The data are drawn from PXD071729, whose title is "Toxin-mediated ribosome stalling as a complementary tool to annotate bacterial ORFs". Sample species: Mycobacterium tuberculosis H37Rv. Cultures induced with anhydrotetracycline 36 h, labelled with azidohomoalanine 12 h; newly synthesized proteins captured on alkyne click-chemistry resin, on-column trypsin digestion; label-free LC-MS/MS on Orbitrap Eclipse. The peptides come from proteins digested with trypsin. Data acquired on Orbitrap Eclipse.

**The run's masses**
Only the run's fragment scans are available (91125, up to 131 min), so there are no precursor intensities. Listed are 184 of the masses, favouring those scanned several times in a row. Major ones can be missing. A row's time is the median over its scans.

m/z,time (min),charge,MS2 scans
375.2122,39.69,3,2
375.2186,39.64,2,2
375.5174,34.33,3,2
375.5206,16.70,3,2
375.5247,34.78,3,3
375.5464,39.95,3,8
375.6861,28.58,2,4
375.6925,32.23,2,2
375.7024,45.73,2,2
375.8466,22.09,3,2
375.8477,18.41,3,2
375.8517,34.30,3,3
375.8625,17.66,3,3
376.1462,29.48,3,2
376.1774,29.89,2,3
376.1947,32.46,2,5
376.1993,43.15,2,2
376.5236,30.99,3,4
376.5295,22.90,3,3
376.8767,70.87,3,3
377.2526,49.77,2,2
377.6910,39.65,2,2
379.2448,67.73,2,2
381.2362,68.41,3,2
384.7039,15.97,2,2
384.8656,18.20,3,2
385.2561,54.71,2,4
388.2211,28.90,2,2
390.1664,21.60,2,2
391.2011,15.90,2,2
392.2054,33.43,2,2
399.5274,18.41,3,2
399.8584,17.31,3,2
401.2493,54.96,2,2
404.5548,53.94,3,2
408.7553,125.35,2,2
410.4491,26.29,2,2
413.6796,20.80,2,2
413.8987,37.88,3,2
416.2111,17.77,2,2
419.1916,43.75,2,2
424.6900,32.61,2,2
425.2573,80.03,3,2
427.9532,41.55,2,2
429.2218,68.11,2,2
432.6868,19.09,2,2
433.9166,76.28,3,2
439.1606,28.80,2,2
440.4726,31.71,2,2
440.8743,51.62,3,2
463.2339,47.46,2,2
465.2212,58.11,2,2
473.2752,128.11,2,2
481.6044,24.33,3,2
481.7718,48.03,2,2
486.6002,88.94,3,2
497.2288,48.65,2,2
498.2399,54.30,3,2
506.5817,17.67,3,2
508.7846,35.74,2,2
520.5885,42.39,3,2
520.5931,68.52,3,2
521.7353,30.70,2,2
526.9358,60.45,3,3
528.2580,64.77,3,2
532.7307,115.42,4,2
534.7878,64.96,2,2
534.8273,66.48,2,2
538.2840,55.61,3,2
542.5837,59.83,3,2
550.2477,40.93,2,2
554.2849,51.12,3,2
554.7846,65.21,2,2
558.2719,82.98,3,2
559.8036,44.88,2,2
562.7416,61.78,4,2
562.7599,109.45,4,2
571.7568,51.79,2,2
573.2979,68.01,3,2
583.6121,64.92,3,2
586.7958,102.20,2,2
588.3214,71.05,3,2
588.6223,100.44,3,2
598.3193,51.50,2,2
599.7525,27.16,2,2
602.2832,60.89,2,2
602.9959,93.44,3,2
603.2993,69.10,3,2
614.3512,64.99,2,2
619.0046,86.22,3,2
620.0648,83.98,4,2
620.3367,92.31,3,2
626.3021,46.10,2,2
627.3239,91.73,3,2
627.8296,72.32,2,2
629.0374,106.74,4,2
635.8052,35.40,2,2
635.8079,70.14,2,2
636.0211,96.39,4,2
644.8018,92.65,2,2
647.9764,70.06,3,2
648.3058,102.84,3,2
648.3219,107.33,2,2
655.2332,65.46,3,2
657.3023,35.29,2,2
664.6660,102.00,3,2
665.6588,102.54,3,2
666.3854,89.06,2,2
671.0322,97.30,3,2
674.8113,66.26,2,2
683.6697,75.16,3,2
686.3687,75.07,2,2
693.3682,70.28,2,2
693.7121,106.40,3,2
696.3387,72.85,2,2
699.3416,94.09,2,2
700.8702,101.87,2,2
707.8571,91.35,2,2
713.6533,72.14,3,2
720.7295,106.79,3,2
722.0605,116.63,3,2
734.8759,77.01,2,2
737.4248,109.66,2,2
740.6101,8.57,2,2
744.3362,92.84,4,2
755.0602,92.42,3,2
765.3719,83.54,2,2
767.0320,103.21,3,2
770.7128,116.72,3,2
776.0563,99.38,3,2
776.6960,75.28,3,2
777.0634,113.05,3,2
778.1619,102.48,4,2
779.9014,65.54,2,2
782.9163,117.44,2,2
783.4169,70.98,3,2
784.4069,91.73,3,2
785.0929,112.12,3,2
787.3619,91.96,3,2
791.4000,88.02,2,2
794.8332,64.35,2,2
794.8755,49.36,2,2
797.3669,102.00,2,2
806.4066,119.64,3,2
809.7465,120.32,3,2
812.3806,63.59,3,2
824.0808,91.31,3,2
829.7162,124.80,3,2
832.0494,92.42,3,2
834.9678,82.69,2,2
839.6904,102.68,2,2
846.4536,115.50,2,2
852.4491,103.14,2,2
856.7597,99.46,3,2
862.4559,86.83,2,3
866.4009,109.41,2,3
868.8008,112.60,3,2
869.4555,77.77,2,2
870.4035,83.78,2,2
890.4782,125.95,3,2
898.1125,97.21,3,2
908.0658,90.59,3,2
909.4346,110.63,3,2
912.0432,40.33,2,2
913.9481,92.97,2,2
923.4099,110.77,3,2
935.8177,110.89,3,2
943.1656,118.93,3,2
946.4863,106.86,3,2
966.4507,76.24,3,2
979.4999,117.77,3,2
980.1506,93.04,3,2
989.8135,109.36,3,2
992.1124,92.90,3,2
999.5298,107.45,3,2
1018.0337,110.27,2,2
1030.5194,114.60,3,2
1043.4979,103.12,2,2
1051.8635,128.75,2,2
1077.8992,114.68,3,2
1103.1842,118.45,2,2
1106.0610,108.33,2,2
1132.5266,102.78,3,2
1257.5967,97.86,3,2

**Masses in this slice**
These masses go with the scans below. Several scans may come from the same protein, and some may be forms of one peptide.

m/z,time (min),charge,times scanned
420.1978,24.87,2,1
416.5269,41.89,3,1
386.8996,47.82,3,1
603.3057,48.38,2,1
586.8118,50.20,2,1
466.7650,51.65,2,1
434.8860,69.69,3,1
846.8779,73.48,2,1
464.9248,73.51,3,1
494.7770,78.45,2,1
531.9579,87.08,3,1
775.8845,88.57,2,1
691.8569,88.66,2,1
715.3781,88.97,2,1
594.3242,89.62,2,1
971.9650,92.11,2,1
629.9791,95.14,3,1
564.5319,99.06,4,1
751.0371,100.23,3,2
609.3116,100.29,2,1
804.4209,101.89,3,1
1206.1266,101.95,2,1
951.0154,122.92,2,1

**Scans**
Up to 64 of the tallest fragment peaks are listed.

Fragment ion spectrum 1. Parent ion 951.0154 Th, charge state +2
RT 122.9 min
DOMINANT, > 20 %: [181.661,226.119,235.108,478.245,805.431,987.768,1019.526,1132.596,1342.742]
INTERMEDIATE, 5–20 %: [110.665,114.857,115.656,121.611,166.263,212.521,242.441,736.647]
Assignments:
y4+	478.25
y7+ +IVD	805.43
y9+ +VD	1019.53
y10+ +L	1132.60
y12+ +PL	1342.74
b2+ +YA	235.11
internal PQ	226.12
Likeliest peptide: YAVPQPLLVDIVDTMAR [90%]
Protein: DNA 3'-5' helicase XPB (XPB, O53873)

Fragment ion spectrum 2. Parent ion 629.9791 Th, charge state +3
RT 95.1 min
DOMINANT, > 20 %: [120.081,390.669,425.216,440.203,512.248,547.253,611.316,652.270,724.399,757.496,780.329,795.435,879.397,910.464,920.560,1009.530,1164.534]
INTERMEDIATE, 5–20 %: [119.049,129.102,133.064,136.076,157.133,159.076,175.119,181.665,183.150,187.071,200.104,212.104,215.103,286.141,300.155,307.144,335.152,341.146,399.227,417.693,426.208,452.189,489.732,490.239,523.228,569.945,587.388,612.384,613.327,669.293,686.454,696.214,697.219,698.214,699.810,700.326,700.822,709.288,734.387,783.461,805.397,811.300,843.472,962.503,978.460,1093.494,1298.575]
Assignments:
y1+ +R	175.12
y3+ +YS	425.22
y4+ +S	512.25
y5+ +V	611.32
y6+ +L	724.40
y7+ +A	795.44
y8+ +D	910.46
y9+ +V	1009.53
b3+ +AAG	200.10
b5+ +HD	452.19
b6+ +A	523.23
b7+ +E	652.27
b8+ +Q	780.33
b8++	390.67
b9+ +V	879.40
b9++	440.20
b10+ +V	978.46
b10++	489.73
b11+ +D	1093.49
b11++	547.25
b12+ +A	1164.53
internal DA-CO	159.08
internal DA	187.07
internal VD	215.10
internal VDA	286.14
internal DAL	300.16
internal VDAL	399.23
imm(Y)	136.08
Likeliest peptide: AAGHDAEQVVDALVSYSR [99%]
Protein: DNA 3'-5' helicase XPB (XPB, O53873)

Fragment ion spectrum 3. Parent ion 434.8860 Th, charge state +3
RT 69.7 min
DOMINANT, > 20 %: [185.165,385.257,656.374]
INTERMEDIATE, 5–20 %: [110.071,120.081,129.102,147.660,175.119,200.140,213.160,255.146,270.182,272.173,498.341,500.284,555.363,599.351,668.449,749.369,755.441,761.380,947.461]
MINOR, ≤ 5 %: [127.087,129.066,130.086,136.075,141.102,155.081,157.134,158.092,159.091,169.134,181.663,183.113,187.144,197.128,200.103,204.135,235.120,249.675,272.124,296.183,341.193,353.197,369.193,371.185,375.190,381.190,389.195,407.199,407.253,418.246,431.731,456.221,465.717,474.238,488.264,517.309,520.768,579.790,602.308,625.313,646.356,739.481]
Assignments:
y1+ +R	175.12
y3+ +KD	418.25
y4+ +V	517.31
y5+ +E	646.36
y6+ +D	761.38
y6++	381.19
y7+ +W	947.46
y7++	474.24
b2+ +GA	129.07
y1-NH3+	158.09
y4-NH3+	500.28
y7-NH3++	465.72
imm(W)	159.09
Likeliest peptide: GANLWDEVKDR [99%]
Protein: Phosphate import ATP-binding protein PstB 1 (pstB1, P9WQL1)
Another precursor seems to contribute: LVGVDLPR/2 at m/z 434.77, with b2+ 213.16, b3+ 270.18, y2+ 272.17, y3+ 385.26, y5+ 599.35, y6+ 656.37, y7+ 755.44

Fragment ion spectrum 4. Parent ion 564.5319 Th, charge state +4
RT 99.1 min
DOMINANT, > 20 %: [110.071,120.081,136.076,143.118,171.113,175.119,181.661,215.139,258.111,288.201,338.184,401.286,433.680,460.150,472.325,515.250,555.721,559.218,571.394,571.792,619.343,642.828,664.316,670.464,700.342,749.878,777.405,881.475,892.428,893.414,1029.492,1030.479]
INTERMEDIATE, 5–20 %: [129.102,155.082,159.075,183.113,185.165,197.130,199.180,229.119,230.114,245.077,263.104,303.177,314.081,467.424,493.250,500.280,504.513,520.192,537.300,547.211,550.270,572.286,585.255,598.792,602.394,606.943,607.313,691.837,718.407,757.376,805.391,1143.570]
Assignments:
y1+ +R	175.12
y2+ +Q	303.18
y3+ +W(kyn)	493.25
y4+ +G	550.27
y5+ +N	664.32
y6+ +L	777.41
y7+ +D	892.43
y8+ +H	1029.49
y8++	515.25
y9++ +L	571.79
y10++ +A	607.31
y11++ +A	642.83
y12++ +D	700.34
y13++ +V	749.88
b2+ +AV	171.11
b5+ +LTD	500.28
b7+ +EQ	757.38
y10-NH3++	598.79
y12-NH3++	691.84
y14-NH3++	805.39
a2+	143.12
internal LT-H2O	197.13
internal LT	215.14
internal DL	229.12
internal EQ-CO	230.11
internal DE	245.08
internal EQ	258.11
imm(H)	110.07
Likeliest peptide: AVLTDEQVDAALHDLNGW(kyn)QR [90%]
Protein: Putative pterin-4-alpha-carbinolamine dehydratase (Rv1159A, P9WI93)

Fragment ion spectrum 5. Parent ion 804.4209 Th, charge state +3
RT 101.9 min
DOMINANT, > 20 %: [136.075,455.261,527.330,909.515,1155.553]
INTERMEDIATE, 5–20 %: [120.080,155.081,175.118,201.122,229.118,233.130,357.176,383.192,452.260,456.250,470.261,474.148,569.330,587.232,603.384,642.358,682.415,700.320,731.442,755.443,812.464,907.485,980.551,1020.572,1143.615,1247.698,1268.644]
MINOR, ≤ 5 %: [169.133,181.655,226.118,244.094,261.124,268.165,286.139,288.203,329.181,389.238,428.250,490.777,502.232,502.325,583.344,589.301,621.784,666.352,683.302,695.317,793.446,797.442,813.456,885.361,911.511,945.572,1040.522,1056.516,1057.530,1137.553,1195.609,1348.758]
Assignments:
y1+ +R	175.12
y5+	527.33
y6+ +D	642.36
y7+ +I	755.44
y8+ +G	812.46
y9+ +P	909.52
y9++	455.26
y10+ +A	980.55
y10++	490.78
y11+ +Y	1143.62
b2+ +VE	229.12
b3+ +G	286.14
b4+ +A	357.18
b5+ +V	456.25
b6+ +L	569.33
b7+ +L	682.42
b8+ +D	797.44
b10+ +DQ	1040.52
b11+ +D	1155.55
b12+ +I	1268.64
b11-H2O+	1137.55
a2+	201.12
a4+	329.18
a5+	428.25
internal PG	155.08
internal APG	226.12
internal DQ	244.09
internal PGI	268.17
internal PGID	383.19
internal DDQD	474.15
imm(Y)	136.08
Likeliest peptide: VEGAVLLDDQDIYAPGIDPVGVR [99%]
Protein: Phosphate import ATP-binding protein PstB 1 (pstB1, P9WQL1)
Another precursor seems to contribute: M(ox)LTNLINSGFILEK/2 at m/z 804.94, with b2+ 261.12, y3+ 389.24, y4+ 502.33, b5+ 589.30, y7+ 793.45, y8+ 907.49, y9+ 1020.57, y11+ 1247.70

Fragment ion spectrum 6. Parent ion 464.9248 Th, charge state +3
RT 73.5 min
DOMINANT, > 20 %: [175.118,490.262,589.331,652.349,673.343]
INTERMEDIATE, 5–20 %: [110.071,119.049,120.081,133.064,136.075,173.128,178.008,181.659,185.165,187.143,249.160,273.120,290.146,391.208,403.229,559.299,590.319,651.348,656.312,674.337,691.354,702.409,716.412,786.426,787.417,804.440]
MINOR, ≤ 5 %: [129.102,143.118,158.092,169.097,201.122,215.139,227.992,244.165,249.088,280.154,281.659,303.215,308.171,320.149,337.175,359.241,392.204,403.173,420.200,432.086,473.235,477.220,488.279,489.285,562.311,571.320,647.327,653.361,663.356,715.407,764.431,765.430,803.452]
Assignments:
y1+ +R	175.12
y2+ +D	290.15
y3+ +L	403.23
y4+ +S	490.26
y5+ +V	589.33
y6+ +L	702.41
y7+ +T	803.45
b4+	420.20
b5+ +G	477.22
b7+ +LT	691.35
b8+ +L	804.44
y1-NH3+	158.09
y2-NH3+	273.12
y4-NH3+	473.24
y5-H2O+	571.32
b4-NH3+	403.17
b7-H2O+	673.34
b7-H2O++	337.18
b8-H2O+	786.43
b8-NH3+	787.42
a4+	392.20
a7+	663.36
internal PA	169.10
internal SL-CO	173.13
internal LT-CO	187.14
internal SL	201.12
internal LT	215.14
internal HGL	308.17
imm(H)	110.07
Likeliest peptide: NPAHGLTLVSLDR [99%]
Protein: DNA 3'-5' helicase XPB (XPB, O53873)

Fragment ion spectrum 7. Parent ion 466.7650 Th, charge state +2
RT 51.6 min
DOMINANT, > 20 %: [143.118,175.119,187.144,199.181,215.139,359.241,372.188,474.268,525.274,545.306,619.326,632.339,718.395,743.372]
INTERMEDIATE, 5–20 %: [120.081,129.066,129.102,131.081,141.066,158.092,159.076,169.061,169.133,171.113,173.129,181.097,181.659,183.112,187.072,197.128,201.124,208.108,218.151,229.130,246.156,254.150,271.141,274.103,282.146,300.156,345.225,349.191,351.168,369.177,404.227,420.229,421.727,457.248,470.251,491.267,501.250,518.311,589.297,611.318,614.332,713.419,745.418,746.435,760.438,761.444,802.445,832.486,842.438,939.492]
Assignments:
y2+ +AK	218.15
y3+ +M	349.19
y4+ +A	420.23
y5+ +A	491.27
y7+ +GA	619.33
y8+ +V	718.40
b2+ +TL	215.14
y1-H2O+	129.10
y2-NH3+	201.12
b2-H2O+	197.13
a2+	187.14
Likeliest peptide: TLVGAAAMAK [99%]
Protein: DNA 3'-5' helicase XPB (XPB, O53873)
Another precursor seems to contribute: EGLSADLAR/2 at m/z 466.25, with y1+ 175.12, b2+ 187.07, y2+ 246.16, b3+ 300.16, y3+ 359.24, y4+ 474.27, y5+ 545.31, y6+ 632.34, y7+ 745.42, y8+ 802.45

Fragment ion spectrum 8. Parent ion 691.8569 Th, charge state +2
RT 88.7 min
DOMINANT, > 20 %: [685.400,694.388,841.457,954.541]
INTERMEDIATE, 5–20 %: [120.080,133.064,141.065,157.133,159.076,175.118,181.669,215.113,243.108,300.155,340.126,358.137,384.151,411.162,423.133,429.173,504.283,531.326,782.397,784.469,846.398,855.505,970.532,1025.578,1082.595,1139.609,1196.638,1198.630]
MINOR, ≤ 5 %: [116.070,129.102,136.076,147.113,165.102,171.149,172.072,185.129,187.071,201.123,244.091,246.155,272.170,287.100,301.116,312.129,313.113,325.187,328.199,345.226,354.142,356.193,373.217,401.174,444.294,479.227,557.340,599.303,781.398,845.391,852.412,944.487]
Assignments:
y1+ +R	175.12
y2+ +A	246.16
y3+ +V	345.23
y4+ +V	444.29
y5+ +S	531.33
y6+ +Y	694.39
y7+ +F	841.46
y8+ +I	954.54
y9+ +A	1025.58
y10+ +G	1082.60
y11+ +G	1139.61
y12+ +G	1196.64
b2+ +AD	187.07
b3+ +G	244.09
b4+ +G	301.12
b5+ +G	358.14
b6+ +A	429.17
y3-NH3+	328.20
y9-H2O++	504.28
b5-H2O+	340.13
b6-H2O+	411.16
a2+	159.08
internal GGG	172.07
internal GGGA	243.11
internal DGGG	287.10
imm(F)	120.08
imm(Y)	136.08
Likeliest peptide: ADGGGAIFYSVVAR [99%]
Protein: DNA 3'-5' helicase XPB (XPB, O53873)
Another precursor seems to contribute: LADLDAVGAAITPR/2 at m/z 691.89, with b2+ 185.13, y2+ 272.17, b3+ 300.16, y3+ 373.22, y5+ 557.34, b6+ 599.30, y7+ 685.40, y8+ 784.47, y9+ 855.51, y10+ 970.53

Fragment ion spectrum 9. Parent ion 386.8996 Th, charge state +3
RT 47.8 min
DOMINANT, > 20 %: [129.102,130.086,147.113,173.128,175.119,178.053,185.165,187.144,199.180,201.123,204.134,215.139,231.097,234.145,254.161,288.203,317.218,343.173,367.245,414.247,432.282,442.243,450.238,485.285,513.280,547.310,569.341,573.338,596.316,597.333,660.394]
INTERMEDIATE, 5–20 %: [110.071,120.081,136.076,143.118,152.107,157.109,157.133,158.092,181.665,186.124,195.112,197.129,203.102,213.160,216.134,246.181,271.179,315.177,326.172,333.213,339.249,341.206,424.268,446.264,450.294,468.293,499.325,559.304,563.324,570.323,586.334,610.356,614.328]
Assignments:
y1+ +K	147.11
y2+ +S	234.15
y3+ +V	333.21
y4+ +V	432.28
b3+ +RGE	343.17
b4+ +V	442.24
b5+ +A	513.28
b6+ +T	614.33
y1-H2O+	129.10
y1-NH3+	130.09
y2-H2O+	216.13
b6-H2O+	596.32
a3+	315.18
a4+	414.25
a5+	485.29
a6+	586.33
Likeliest peptide: RGEVATLVVSK [99%]
Protein: DNA 3'-5' helicase XPB (XPB, O53873)

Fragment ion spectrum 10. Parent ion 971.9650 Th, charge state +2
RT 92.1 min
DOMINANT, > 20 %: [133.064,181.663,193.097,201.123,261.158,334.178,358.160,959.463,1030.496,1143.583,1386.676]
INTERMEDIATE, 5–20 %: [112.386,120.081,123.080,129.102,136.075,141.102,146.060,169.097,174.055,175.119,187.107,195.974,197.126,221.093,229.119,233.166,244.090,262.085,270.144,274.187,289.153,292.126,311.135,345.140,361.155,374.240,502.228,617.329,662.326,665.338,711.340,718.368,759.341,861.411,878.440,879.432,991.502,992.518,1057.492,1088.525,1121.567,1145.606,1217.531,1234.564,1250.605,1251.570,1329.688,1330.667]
Assignments:
y1+ +R	175.12
y2+ +V	274.19
y5+ +C(cam)VE	662.33
y8+ +PAE	959.46
y9+ +A	1030.50
y10+ +I	1143.58
y11++ +W	665.34
y12+ +G	1386.68
b2+ +DI	229.12
b3+ +E	358.16
a2+	201.12
Likeliest peptide: DIEAQGWIAPAEC(cam)VEVR [90%]
Protein: DNA 3'-5' helicase XPB (XPB, O53873)

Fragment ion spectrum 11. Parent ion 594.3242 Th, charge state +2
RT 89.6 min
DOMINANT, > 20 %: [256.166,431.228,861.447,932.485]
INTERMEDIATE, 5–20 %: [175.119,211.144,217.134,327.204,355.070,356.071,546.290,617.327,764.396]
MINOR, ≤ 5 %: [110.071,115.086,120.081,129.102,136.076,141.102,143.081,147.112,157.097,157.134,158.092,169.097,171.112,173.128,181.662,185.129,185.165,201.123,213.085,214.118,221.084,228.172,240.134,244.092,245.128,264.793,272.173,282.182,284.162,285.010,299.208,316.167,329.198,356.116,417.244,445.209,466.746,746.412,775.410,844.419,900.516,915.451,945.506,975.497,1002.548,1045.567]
Assignments:
y1+ +R	175.12
y3+ +LE	417.24
y4+ +E	546.29
y5+ +A	617.33
y6+ +F	764.40
y7+ +P	861.45
y7++	431.23
y8+ +A	932.49
y8++	466.75
y9+ +I	1045.57
b2+ +AA	143.08
b3+ +I	256.17
b4+ +A	327.20
y1-NH3+	158.09
y7-NH3+	844.42
y8-NH3+	915.45
a2+	115.09
a3+	228.17
a4+	299.21
internal AP-CO	141.10
internal AI-CO	157.13
internal AP	169.10
internal AI	185.13
internal PF-CO	217.13
internal PF	245.13
internal IAP	282.18
internal APF	316.17
internal PFAE	445.21
imm(F)	120.08
Likeliest peptide: AAIAPFAELER [99%]
Protein: DNA 3'-5' helicase XPB (XPB, O53873)

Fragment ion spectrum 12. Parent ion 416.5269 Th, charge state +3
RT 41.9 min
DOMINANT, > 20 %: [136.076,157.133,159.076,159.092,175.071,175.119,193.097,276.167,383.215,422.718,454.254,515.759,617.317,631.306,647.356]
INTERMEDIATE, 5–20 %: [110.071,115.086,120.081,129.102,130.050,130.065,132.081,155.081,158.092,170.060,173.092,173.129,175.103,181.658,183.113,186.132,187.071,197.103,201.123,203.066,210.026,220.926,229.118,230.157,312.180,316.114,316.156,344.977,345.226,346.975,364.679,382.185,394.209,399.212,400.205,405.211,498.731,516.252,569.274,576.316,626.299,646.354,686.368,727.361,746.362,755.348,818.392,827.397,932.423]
Assignments:
y1+ +R	175.12
y2+ +H	312.18
y3+ +A	383.22
y4+ +A	454.25
y5+ +Y	617.32
y6+ +E	746.36
y8+ +DA	932.42
b2+ +DS	203.07
b3+ +L	316.16
y1-NH3+	158.09
y6-H2O++	364.68
a2+	175.07
internal DAE	316.11
imm(H)	110.07
imm(Y)	136.08
Likeliest peptide: DSLDAEYAAHR [99%]
Protein: DNA 3'-5' helicase XPB (XPB, O53873)

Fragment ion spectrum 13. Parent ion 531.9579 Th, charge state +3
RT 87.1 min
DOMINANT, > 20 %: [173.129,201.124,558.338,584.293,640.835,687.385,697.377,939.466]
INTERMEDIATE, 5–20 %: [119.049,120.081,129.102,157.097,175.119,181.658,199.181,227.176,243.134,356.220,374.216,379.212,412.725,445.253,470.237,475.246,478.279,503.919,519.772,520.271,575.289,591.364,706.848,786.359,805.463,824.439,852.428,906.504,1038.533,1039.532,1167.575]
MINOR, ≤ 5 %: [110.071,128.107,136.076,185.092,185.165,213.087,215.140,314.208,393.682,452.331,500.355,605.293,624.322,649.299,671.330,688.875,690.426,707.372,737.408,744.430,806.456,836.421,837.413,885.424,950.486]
Assignments:
y1+ +R	175.12
y4+ +GAA	374.22
y5+ +A	445.25
y6+ +L	558.34
y7+ +E	687.39
y8+ +H	824.44
y8++	412.73
y9+ +D	939.47
y9++	470.24
y10+ +V	1038.53
y10++	519.77
y11+ +E	1167.58
y11++	584.29
y12++ +L	640.84
y13++ +L	697.38
b2+ +TV	201.12
b3+ +L	314.21
y11-H2O++	575.29
a2+	173.13
internal LL-CO	199.18
internal LE-CO	215.14
internal LL	227.18
internal LE	243.13
internal LLE	356.22
imm(H)	110.07
y10+ isotope	1039.53
Likeliest peptide: TVLLEVDHELAGAAR [99%]
Protein: DNA 3'-5' helicase XPB (XPB, O53873)
Another precursor seems to contribute: GVTDVIVGFR/2 at m/z 531.80, with b2+ 157.10, y3+ 379.21, y4+ 478.28, y5+ 591.36, y7+ 805.46, y8+ 906.50

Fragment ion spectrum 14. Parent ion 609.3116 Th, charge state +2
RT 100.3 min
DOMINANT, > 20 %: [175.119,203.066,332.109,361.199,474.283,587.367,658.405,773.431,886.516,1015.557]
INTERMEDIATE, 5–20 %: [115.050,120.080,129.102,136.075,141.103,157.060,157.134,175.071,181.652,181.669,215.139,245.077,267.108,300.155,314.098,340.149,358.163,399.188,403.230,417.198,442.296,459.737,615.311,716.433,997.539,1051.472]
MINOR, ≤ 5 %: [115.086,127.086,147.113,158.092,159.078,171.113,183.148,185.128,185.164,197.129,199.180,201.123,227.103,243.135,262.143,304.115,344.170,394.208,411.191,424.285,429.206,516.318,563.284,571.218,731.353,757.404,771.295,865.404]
Assignments:
y1+ +R	175.12
y2+ +W	361.20
y3+ +L	474.28
y4+ +L	587.37
y5+ +A	658.41
y6+ +D	773.43
y7+ +L	886.52
y8+ +E	1015.56
b2+ +SD	203.07
b3+ +E	332.11
y1-NH3+	158.09
y2-NH3+	344.17
y8-H2O+	997.54
b3-H2O+	314.10
a2+	175.07
a3+	304.12
internal AL-CO	157.13
internal AL	185.13
internal EL-CO	215.14
internal EL	243.14
internal DE	245.08
internal LDA	300.16
internal DEL-H2O	340.15
internal DEL	358.16
Likeliest peptide: SDELDALLWR [99%]
Protein: L-cysteine:1D-myo-inositol 2-amino-2-deoxy-alpha-D-glucopyranoside ligase (mshC, P9WJM9)

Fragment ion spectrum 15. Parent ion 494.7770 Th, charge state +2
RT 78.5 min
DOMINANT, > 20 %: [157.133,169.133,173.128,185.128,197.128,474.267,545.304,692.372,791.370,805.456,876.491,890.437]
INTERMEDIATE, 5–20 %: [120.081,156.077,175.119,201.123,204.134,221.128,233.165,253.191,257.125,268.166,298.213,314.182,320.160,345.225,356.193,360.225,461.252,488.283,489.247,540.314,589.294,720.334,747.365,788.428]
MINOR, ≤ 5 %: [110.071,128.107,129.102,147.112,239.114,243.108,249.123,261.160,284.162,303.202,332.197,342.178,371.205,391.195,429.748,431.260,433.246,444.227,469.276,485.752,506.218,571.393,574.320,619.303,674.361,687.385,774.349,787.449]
Assignments:
y1+ +H	156.08
y2+ +T	257.13
y3+ +V	356.19
y4+ +L	469.28
y5+ +A	540.31
y6+ +F	687.39
y7+ +T	788.43
b2+ +TV	201.12
y2-H2O+	239.11
b3-H2O+	284.16
a2+	173.13
imm(H)	110.07
imm(F)	120.08
Likeliest peptide: TVTFALVTH [98%]
Protein: Putative pterin-4-alpha-carbinolamine dehydratase (Rv1159A, P9WI93)

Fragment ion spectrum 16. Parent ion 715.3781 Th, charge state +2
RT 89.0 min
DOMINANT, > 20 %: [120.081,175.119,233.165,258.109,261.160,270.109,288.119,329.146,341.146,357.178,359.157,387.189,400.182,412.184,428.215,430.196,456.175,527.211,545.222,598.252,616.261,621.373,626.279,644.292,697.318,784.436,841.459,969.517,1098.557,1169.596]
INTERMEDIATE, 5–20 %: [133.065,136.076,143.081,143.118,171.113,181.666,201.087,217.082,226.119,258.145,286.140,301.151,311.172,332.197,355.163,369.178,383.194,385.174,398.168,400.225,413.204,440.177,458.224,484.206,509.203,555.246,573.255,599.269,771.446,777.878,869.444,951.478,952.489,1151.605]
Assignments:
y1+ +R	175.12
y5+	621.37
y6+ +Y	784.44
y7+ +G	841.46
y8+ +Q	969.52
y9+ +E	1098.56
y10+ +A	1169.60
b2+ +FL	261.16
b3+ +A	332.20
y8-NH3+	952.49
a2+	233.17
internal AEQ	329.15
imm(F)	120.08
imm(Y)	136.08
Likeliest peptide: FLAEQGYGYIIR [99%]
Protein: DNA 3'-5' helicase XPB (XPB, O53873)

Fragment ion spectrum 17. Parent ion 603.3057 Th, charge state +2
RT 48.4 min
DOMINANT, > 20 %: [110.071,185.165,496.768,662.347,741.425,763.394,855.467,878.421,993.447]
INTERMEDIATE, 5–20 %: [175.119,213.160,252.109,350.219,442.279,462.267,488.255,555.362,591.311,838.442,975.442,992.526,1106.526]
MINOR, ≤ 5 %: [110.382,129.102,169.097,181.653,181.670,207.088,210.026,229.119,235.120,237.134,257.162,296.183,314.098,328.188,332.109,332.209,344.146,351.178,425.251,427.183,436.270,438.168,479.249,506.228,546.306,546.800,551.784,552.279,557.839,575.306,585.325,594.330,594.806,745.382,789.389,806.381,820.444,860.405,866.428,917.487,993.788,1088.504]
Assignments:
y1+ +R	175.12
y4+ +SSL	462.27
y5+ +E	591.31
y6+ +A	662.35
y7+ +T	763.39
y8+ +D	878.42
y9+ +D	993.45
y10+ +L	1106.53
b2+ +VL	213.16
b3+ +D	328.19
y7-H2O+	745.38
y8-H2O+	860.41
y9-H2O+	975.44
a2+	185.17
internal LD	229.12
internal DDT-H2O	314.10
internal DDT	332.11
internal LDD	344.15
Likeliest peptide: VLDDTAESSLR [99%]
Protein: Phosphate import ATP-binding protein PstB 1 (pstB1, P9WQL1)

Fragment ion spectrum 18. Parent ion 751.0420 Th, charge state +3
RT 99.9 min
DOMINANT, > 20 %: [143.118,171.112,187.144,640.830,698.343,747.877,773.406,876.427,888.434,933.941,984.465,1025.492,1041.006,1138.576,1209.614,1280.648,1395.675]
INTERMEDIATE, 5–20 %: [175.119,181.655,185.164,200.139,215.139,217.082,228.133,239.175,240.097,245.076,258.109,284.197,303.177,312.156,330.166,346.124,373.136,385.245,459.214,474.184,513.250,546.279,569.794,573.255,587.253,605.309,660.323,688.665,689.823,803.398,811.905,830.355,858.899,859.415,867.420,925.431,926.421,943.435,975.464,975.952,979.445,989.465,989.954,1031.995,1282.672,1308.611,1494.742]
Relative to scan 4, the neutral mass is about 3.99 Da lighter. Shared peaks include scan 4's b2+, y1+ and y2+. Shifted by that mass: scan 4's y4+ to 546.28, y5+ to 660.32, y6+ to 773.41, y7+ to 888.43, y8+ to 1025.49.
Assignments:
y1+ +R	175.12
y2+ +Q	303.18
y4+ +GW	546.28
y5+ +N	660.32
y6+ +L	773.41
y7+ +D	888.43
y8+ +H	1025.49
y8++	513.25
y9+ +L	1138.58
y9++	569.79
y10+ +A	1209.61
y10++	605.31
y11+ +A	1280.65
y11++	640.83
y12+ +D	1395.68
y12++	698.34
y13+ +V	1494.74
y13++	747.88
y14++ +Q	811.91
y15++ +E	876.43
y16++ +D	933.94
y17++ +T	984.47
y18++ +L	1041.01
b2+ +AV	171.11
b3+ +L	284.20
b4+ +T	385.25
y12-NH3++	689.82
y14-NH3++	803.40
y15-H2O++	867.42
y16-NH3++	925.43
y17-H2O++	975.46
y17-NH3++	975.95
y18-H2O++	1032.00
a2+	143.12
internal LT-CO	187.14
internal QV-CO	200.14
internal LT	215.14
internal TD	217.08
internal QV	228.13
internal EQ-H2O	240.10
internal DE	245.08
internal EQ	258.11
internal LTD-H2O	312.16
internal LTD	330.17
internal TDE	346.12
internal DEQ	373.14
internal TDEQ	474.18
Likeliest peptide: AVLTDEQVDAALHDLNGWQR [99%]
Protein: Putative pterin-4-alpha-carbinolamine dehydratase (Rv1159A, P9WI93)

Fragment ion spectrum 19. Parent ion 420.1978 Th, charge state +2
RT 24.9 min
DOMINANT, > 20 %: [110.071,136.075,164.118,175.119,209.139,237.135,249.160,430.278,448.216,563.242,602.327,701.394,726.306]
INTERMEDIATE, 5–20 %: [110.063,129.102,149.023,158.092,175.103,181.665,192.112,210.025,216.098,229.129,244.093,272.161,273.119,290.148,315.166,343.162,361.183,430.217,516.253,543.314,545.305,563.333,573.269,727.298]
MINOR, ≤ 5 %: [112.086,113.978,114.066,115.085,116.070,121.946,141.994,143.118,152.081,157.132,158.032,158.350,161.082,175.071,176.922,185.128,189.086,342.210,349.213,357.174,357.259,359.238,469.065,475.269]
Assignments:
y1+ +R	175.12
y2+ +D	290.15
y3+ +A	361.18
y4+ +S	448.22
y5+ +D	563.24
y6+ +Y	726.31
y1-NH3+	158.09
y2-NH3+	273.12
y4-NH3++	216.10
a2+	249.16
imm(R-NH3)	112.09
imm(Y)	136.08
Likeliest peptide: LYDSADR [99%]
Protein: L-cysteine:1D-myo-inositol 2-amino-2-deoxy-alpha-D-glucopyranoside ligase (mshC, P9WJM9)
Another precursor seems to contribute: HVGDAIAR/2 at m/z 419.73, with b2+ 237.14, y3+ 359.24, y4+ 430.28, y5+ 545.31, y6+ 602.33, y7+ 701.39

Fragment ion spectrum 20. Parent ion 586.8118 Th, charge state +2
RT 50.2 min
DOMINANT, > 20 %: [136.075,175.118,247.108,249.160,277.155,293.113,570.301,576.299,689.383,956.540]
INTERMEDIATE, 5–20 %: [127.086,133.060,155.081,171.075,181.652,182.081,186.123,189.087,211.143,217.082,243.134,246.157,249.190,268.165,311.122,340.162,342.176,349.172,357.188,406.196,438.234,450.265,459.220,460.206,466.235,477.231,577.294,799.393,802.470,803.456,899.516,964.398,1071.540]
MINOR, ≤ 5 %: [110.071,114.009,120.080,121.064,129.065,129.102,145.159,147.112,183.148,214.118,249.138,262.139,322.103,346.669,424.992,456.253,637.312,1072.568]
Assignments:
y1+ +K	147.11
y2+ +D	262.14
y3+ +S	349.17
y4+ +Q	477.23
y5+ +V	576.30
y6+ +I	689.38
y7+ +L	802.47
y8+ +P	899.52
y8++	450.27
y9+ +G	956.54
b2+ +TD	217.08
y1-H2O+	129.10
y4-H2O+	459.22
y4-NH3+	460.21
b5-H2O+	466.24
a2+	189.09
internal GPL	268.17
Likeliest peptide: TDGPLIVQSDK [99%]
Protein: DNA 3'-5' helicase XPB (XPB, O53873)

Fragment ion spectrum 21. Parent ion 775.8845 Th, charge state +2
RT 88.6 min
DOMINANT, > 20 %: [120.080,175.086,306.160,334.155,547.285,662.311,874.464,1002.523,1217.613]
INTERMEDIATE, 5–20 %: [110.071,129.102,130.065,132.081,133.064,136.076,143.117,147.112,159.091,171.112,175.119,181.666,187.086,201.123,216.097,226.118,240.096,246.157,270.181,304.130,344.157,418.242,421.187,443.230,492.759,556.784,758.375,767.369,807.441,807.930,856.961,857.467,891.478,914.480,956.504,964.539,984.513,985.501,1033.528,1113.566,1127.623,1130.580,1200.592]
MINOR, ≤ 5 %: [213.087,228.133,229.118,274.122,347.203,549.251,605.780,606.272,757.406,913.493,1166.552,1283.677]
Assignments:
y1+ +R	175.12
y2+ +A	246.16
y3+ +T	347.20
y4+ +A	418.24
y5+ +E	547.29
y6+ +D	662.31
y8+ +VL	874.46
y9+ +Q	1002.52
y10+ +Q	1130.58
y11+ +S	1217.61
b2+ +FW	334.16
b3+ +S	421.19
b4+ +Q	549.25
y9-H2O+	984.51
y9-NH3+	985.50
y9-H2O++	492.76
y10-H2O++	556.78
y11-NH3+	1200.59
a2+	306.16
prec-NH3++	767.37
internal LD-CO	201.12
internal SQ	216.10
internal QV	228.13
internal LD	229.12
internal SQQ	344.16
imm(F)	120.08
imm(W)	159.09
Likeliest peptide: FWSQQVLDEATAR [99%]
Protein: L-cysteine:1D-myo-inositol 2-amino-2-deoxy-alpha-D-glucopyranoside ligase (mshC, P9WJM9)

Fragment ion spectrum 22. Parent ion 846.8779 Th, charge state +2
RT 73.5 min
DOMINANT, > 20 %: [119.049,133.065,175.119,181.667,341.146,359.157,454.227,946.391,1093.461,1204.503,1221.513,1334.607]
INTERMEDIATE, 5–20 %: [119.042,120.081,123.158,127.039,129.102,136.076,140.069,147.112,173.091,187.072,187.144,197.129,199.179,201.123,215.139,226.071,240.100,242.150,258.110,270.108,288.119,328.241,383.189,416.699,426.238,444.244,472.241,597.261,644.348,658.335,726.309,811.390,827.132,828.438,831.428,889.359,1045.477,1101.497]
Assignments:
y1+ +R	175.12
y5+	597.26
y6+ +E	726.31
y7+ +Y	889.36
y8+ +G	946.39
y9+ +F	1093.46
y10+ +Q	1221.51
y11+ +L	1334.61
b2+ +AD	187.07
b3+ +A	258.11
b4+ +T	359.16
b5+ +L	472.24
y10-NH3+	1204.50
b3-H2O+	240.10
b4-H2O+	341.15
b5-H2O+	454.23
a5+	444.24
internal AT	173.09
internal TL-CO	187.14
internal TL-H2O	197.13
internal TL	215.14
internal LQ	242.15
internal DAT-H2O	270.11
internal DAT	288.12
imm(F)	120.08
imm(Y)	136.08
Likeliest peptide: ADATLQFGYESGYDR [99%]
Protein: L-cysteine:1D-myo-inositol 2-amino-2-deoxy-alpha-D-glucopyranoside ligase (mshC, P9WJM9)

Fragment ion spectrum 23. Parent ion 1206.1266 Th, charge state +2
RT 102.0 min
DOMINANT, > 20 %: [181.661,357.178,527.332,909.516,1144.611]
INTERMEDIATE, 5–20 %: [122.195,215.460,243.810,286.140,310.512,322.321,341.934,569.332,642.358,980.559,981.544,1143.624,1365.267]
Same neutral mass as scan 5, in a different charge state and at about the same time. Recurring here: scan 5's b3+, b4+, b6+, y5+, y6+, y9+, y10+ and y11+.
Assignments:
y5+	527.33
y6+ +D	642.36
y9+ +PGI	909.52
y10+ +A	980.56
y11+ +Y	1143.62
b3+ +VEG	286.14
b4+ +A	357.18
b6+ +VL	569.33
Likeliest peptide: VEGAVLLDDQDIYAPGIDPVGVR [90%]
Protein: Phosphate import ATP-binding protein PstB 1 (pstB1, P9WQL1)

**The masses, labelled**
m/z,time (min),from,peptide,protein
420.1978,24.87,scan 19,LYDSADR,mshC
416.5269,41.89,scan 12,DSLDAEYAAHR,XPB
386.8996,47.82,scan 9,RGEVATLVVSK,XPB
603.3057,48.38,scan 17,VLDDTAESSLR,pstB1
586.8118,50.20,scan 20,TDGPLIVQSDK,XPB
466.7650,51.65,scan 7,TLVGAAAMAK,XPB
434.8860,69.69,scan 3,GANLWDEVKDR,pstB1
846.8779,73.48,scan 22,ADATLQFGYESGYDR,mshC
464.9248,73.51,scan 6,NPAHGLTLVSLDR,XPB
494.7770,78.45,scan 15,TVTFALVTH,Rv1159A
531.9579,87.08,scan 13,TVLLEVDHELAGAAR,XPB
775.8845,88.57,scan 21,FWSQQVLDEATAR,mshC
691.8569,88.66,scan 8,ADGGGAIFYSVVAR,XPB
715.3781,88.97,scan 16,FLAEQGYGYIIR,XPB
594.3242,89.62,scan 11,AAIAPFAELER,XPB
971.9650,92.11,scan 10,DIEAQGWIAPAEC(cam)VEVR,XPB
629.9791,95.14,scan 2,AAGHDAEQVVDALVSYSR,XPB
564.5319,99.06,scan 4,AVLTDEQVDAALHDLNGW(kyn)QR,Rv1159A
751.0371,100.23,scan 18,AVLTDEQVDAALHDLNGWQR,Rv1159A
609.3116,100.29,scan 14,SDELDALLWR,mshC
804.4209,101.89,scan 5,VEGAVLLDDQDIYAPGIDPVGVR,pstB1
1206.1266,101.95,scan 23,VEGAVLLDDQDIYAPGIDPVGVR,pstB1
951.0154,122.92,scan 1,YAVPQPLLVDIVDTMAR,XPB

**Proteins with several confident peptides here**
- Scans 1, 2, 6, 7, 8, 9, 10, 11, 12, 13, 16 and 20: 12 peptides of DNA 3'-5' helicase XPB (XPB, O53873). These scans cover residues 2-38, 58-92, 101-113, 210-219, 351-367, 452-462, 501-525 and 528-539 of its 549 residues.
- Scans 3, 5, 17 and 23: 3 peptides of Phosphate import ATP-binding protein PstB 1 (pstB1, P9WQL1). These scans cover residues 62-84 and 120-141 of its 258 residues.
- Scans 4, 15 and 18: 2 peptides of Putative pterin-4-alpha-carbinolamine dehydratase (Rv1159A, P9WI93). These scans cover residues 2-21 and 64-72 of its 94 residues.
- Scans 14, 19, 21 and 22: 4 peptides of L-cysteine:1D-myo-inositol 2-amino-2-deoxy-alpha-D-glucopyranoside ligase (mshC, P9WJM9). These scans cover residues 21-27, 166-180, 200-209 and 329-341 of its 414 residues.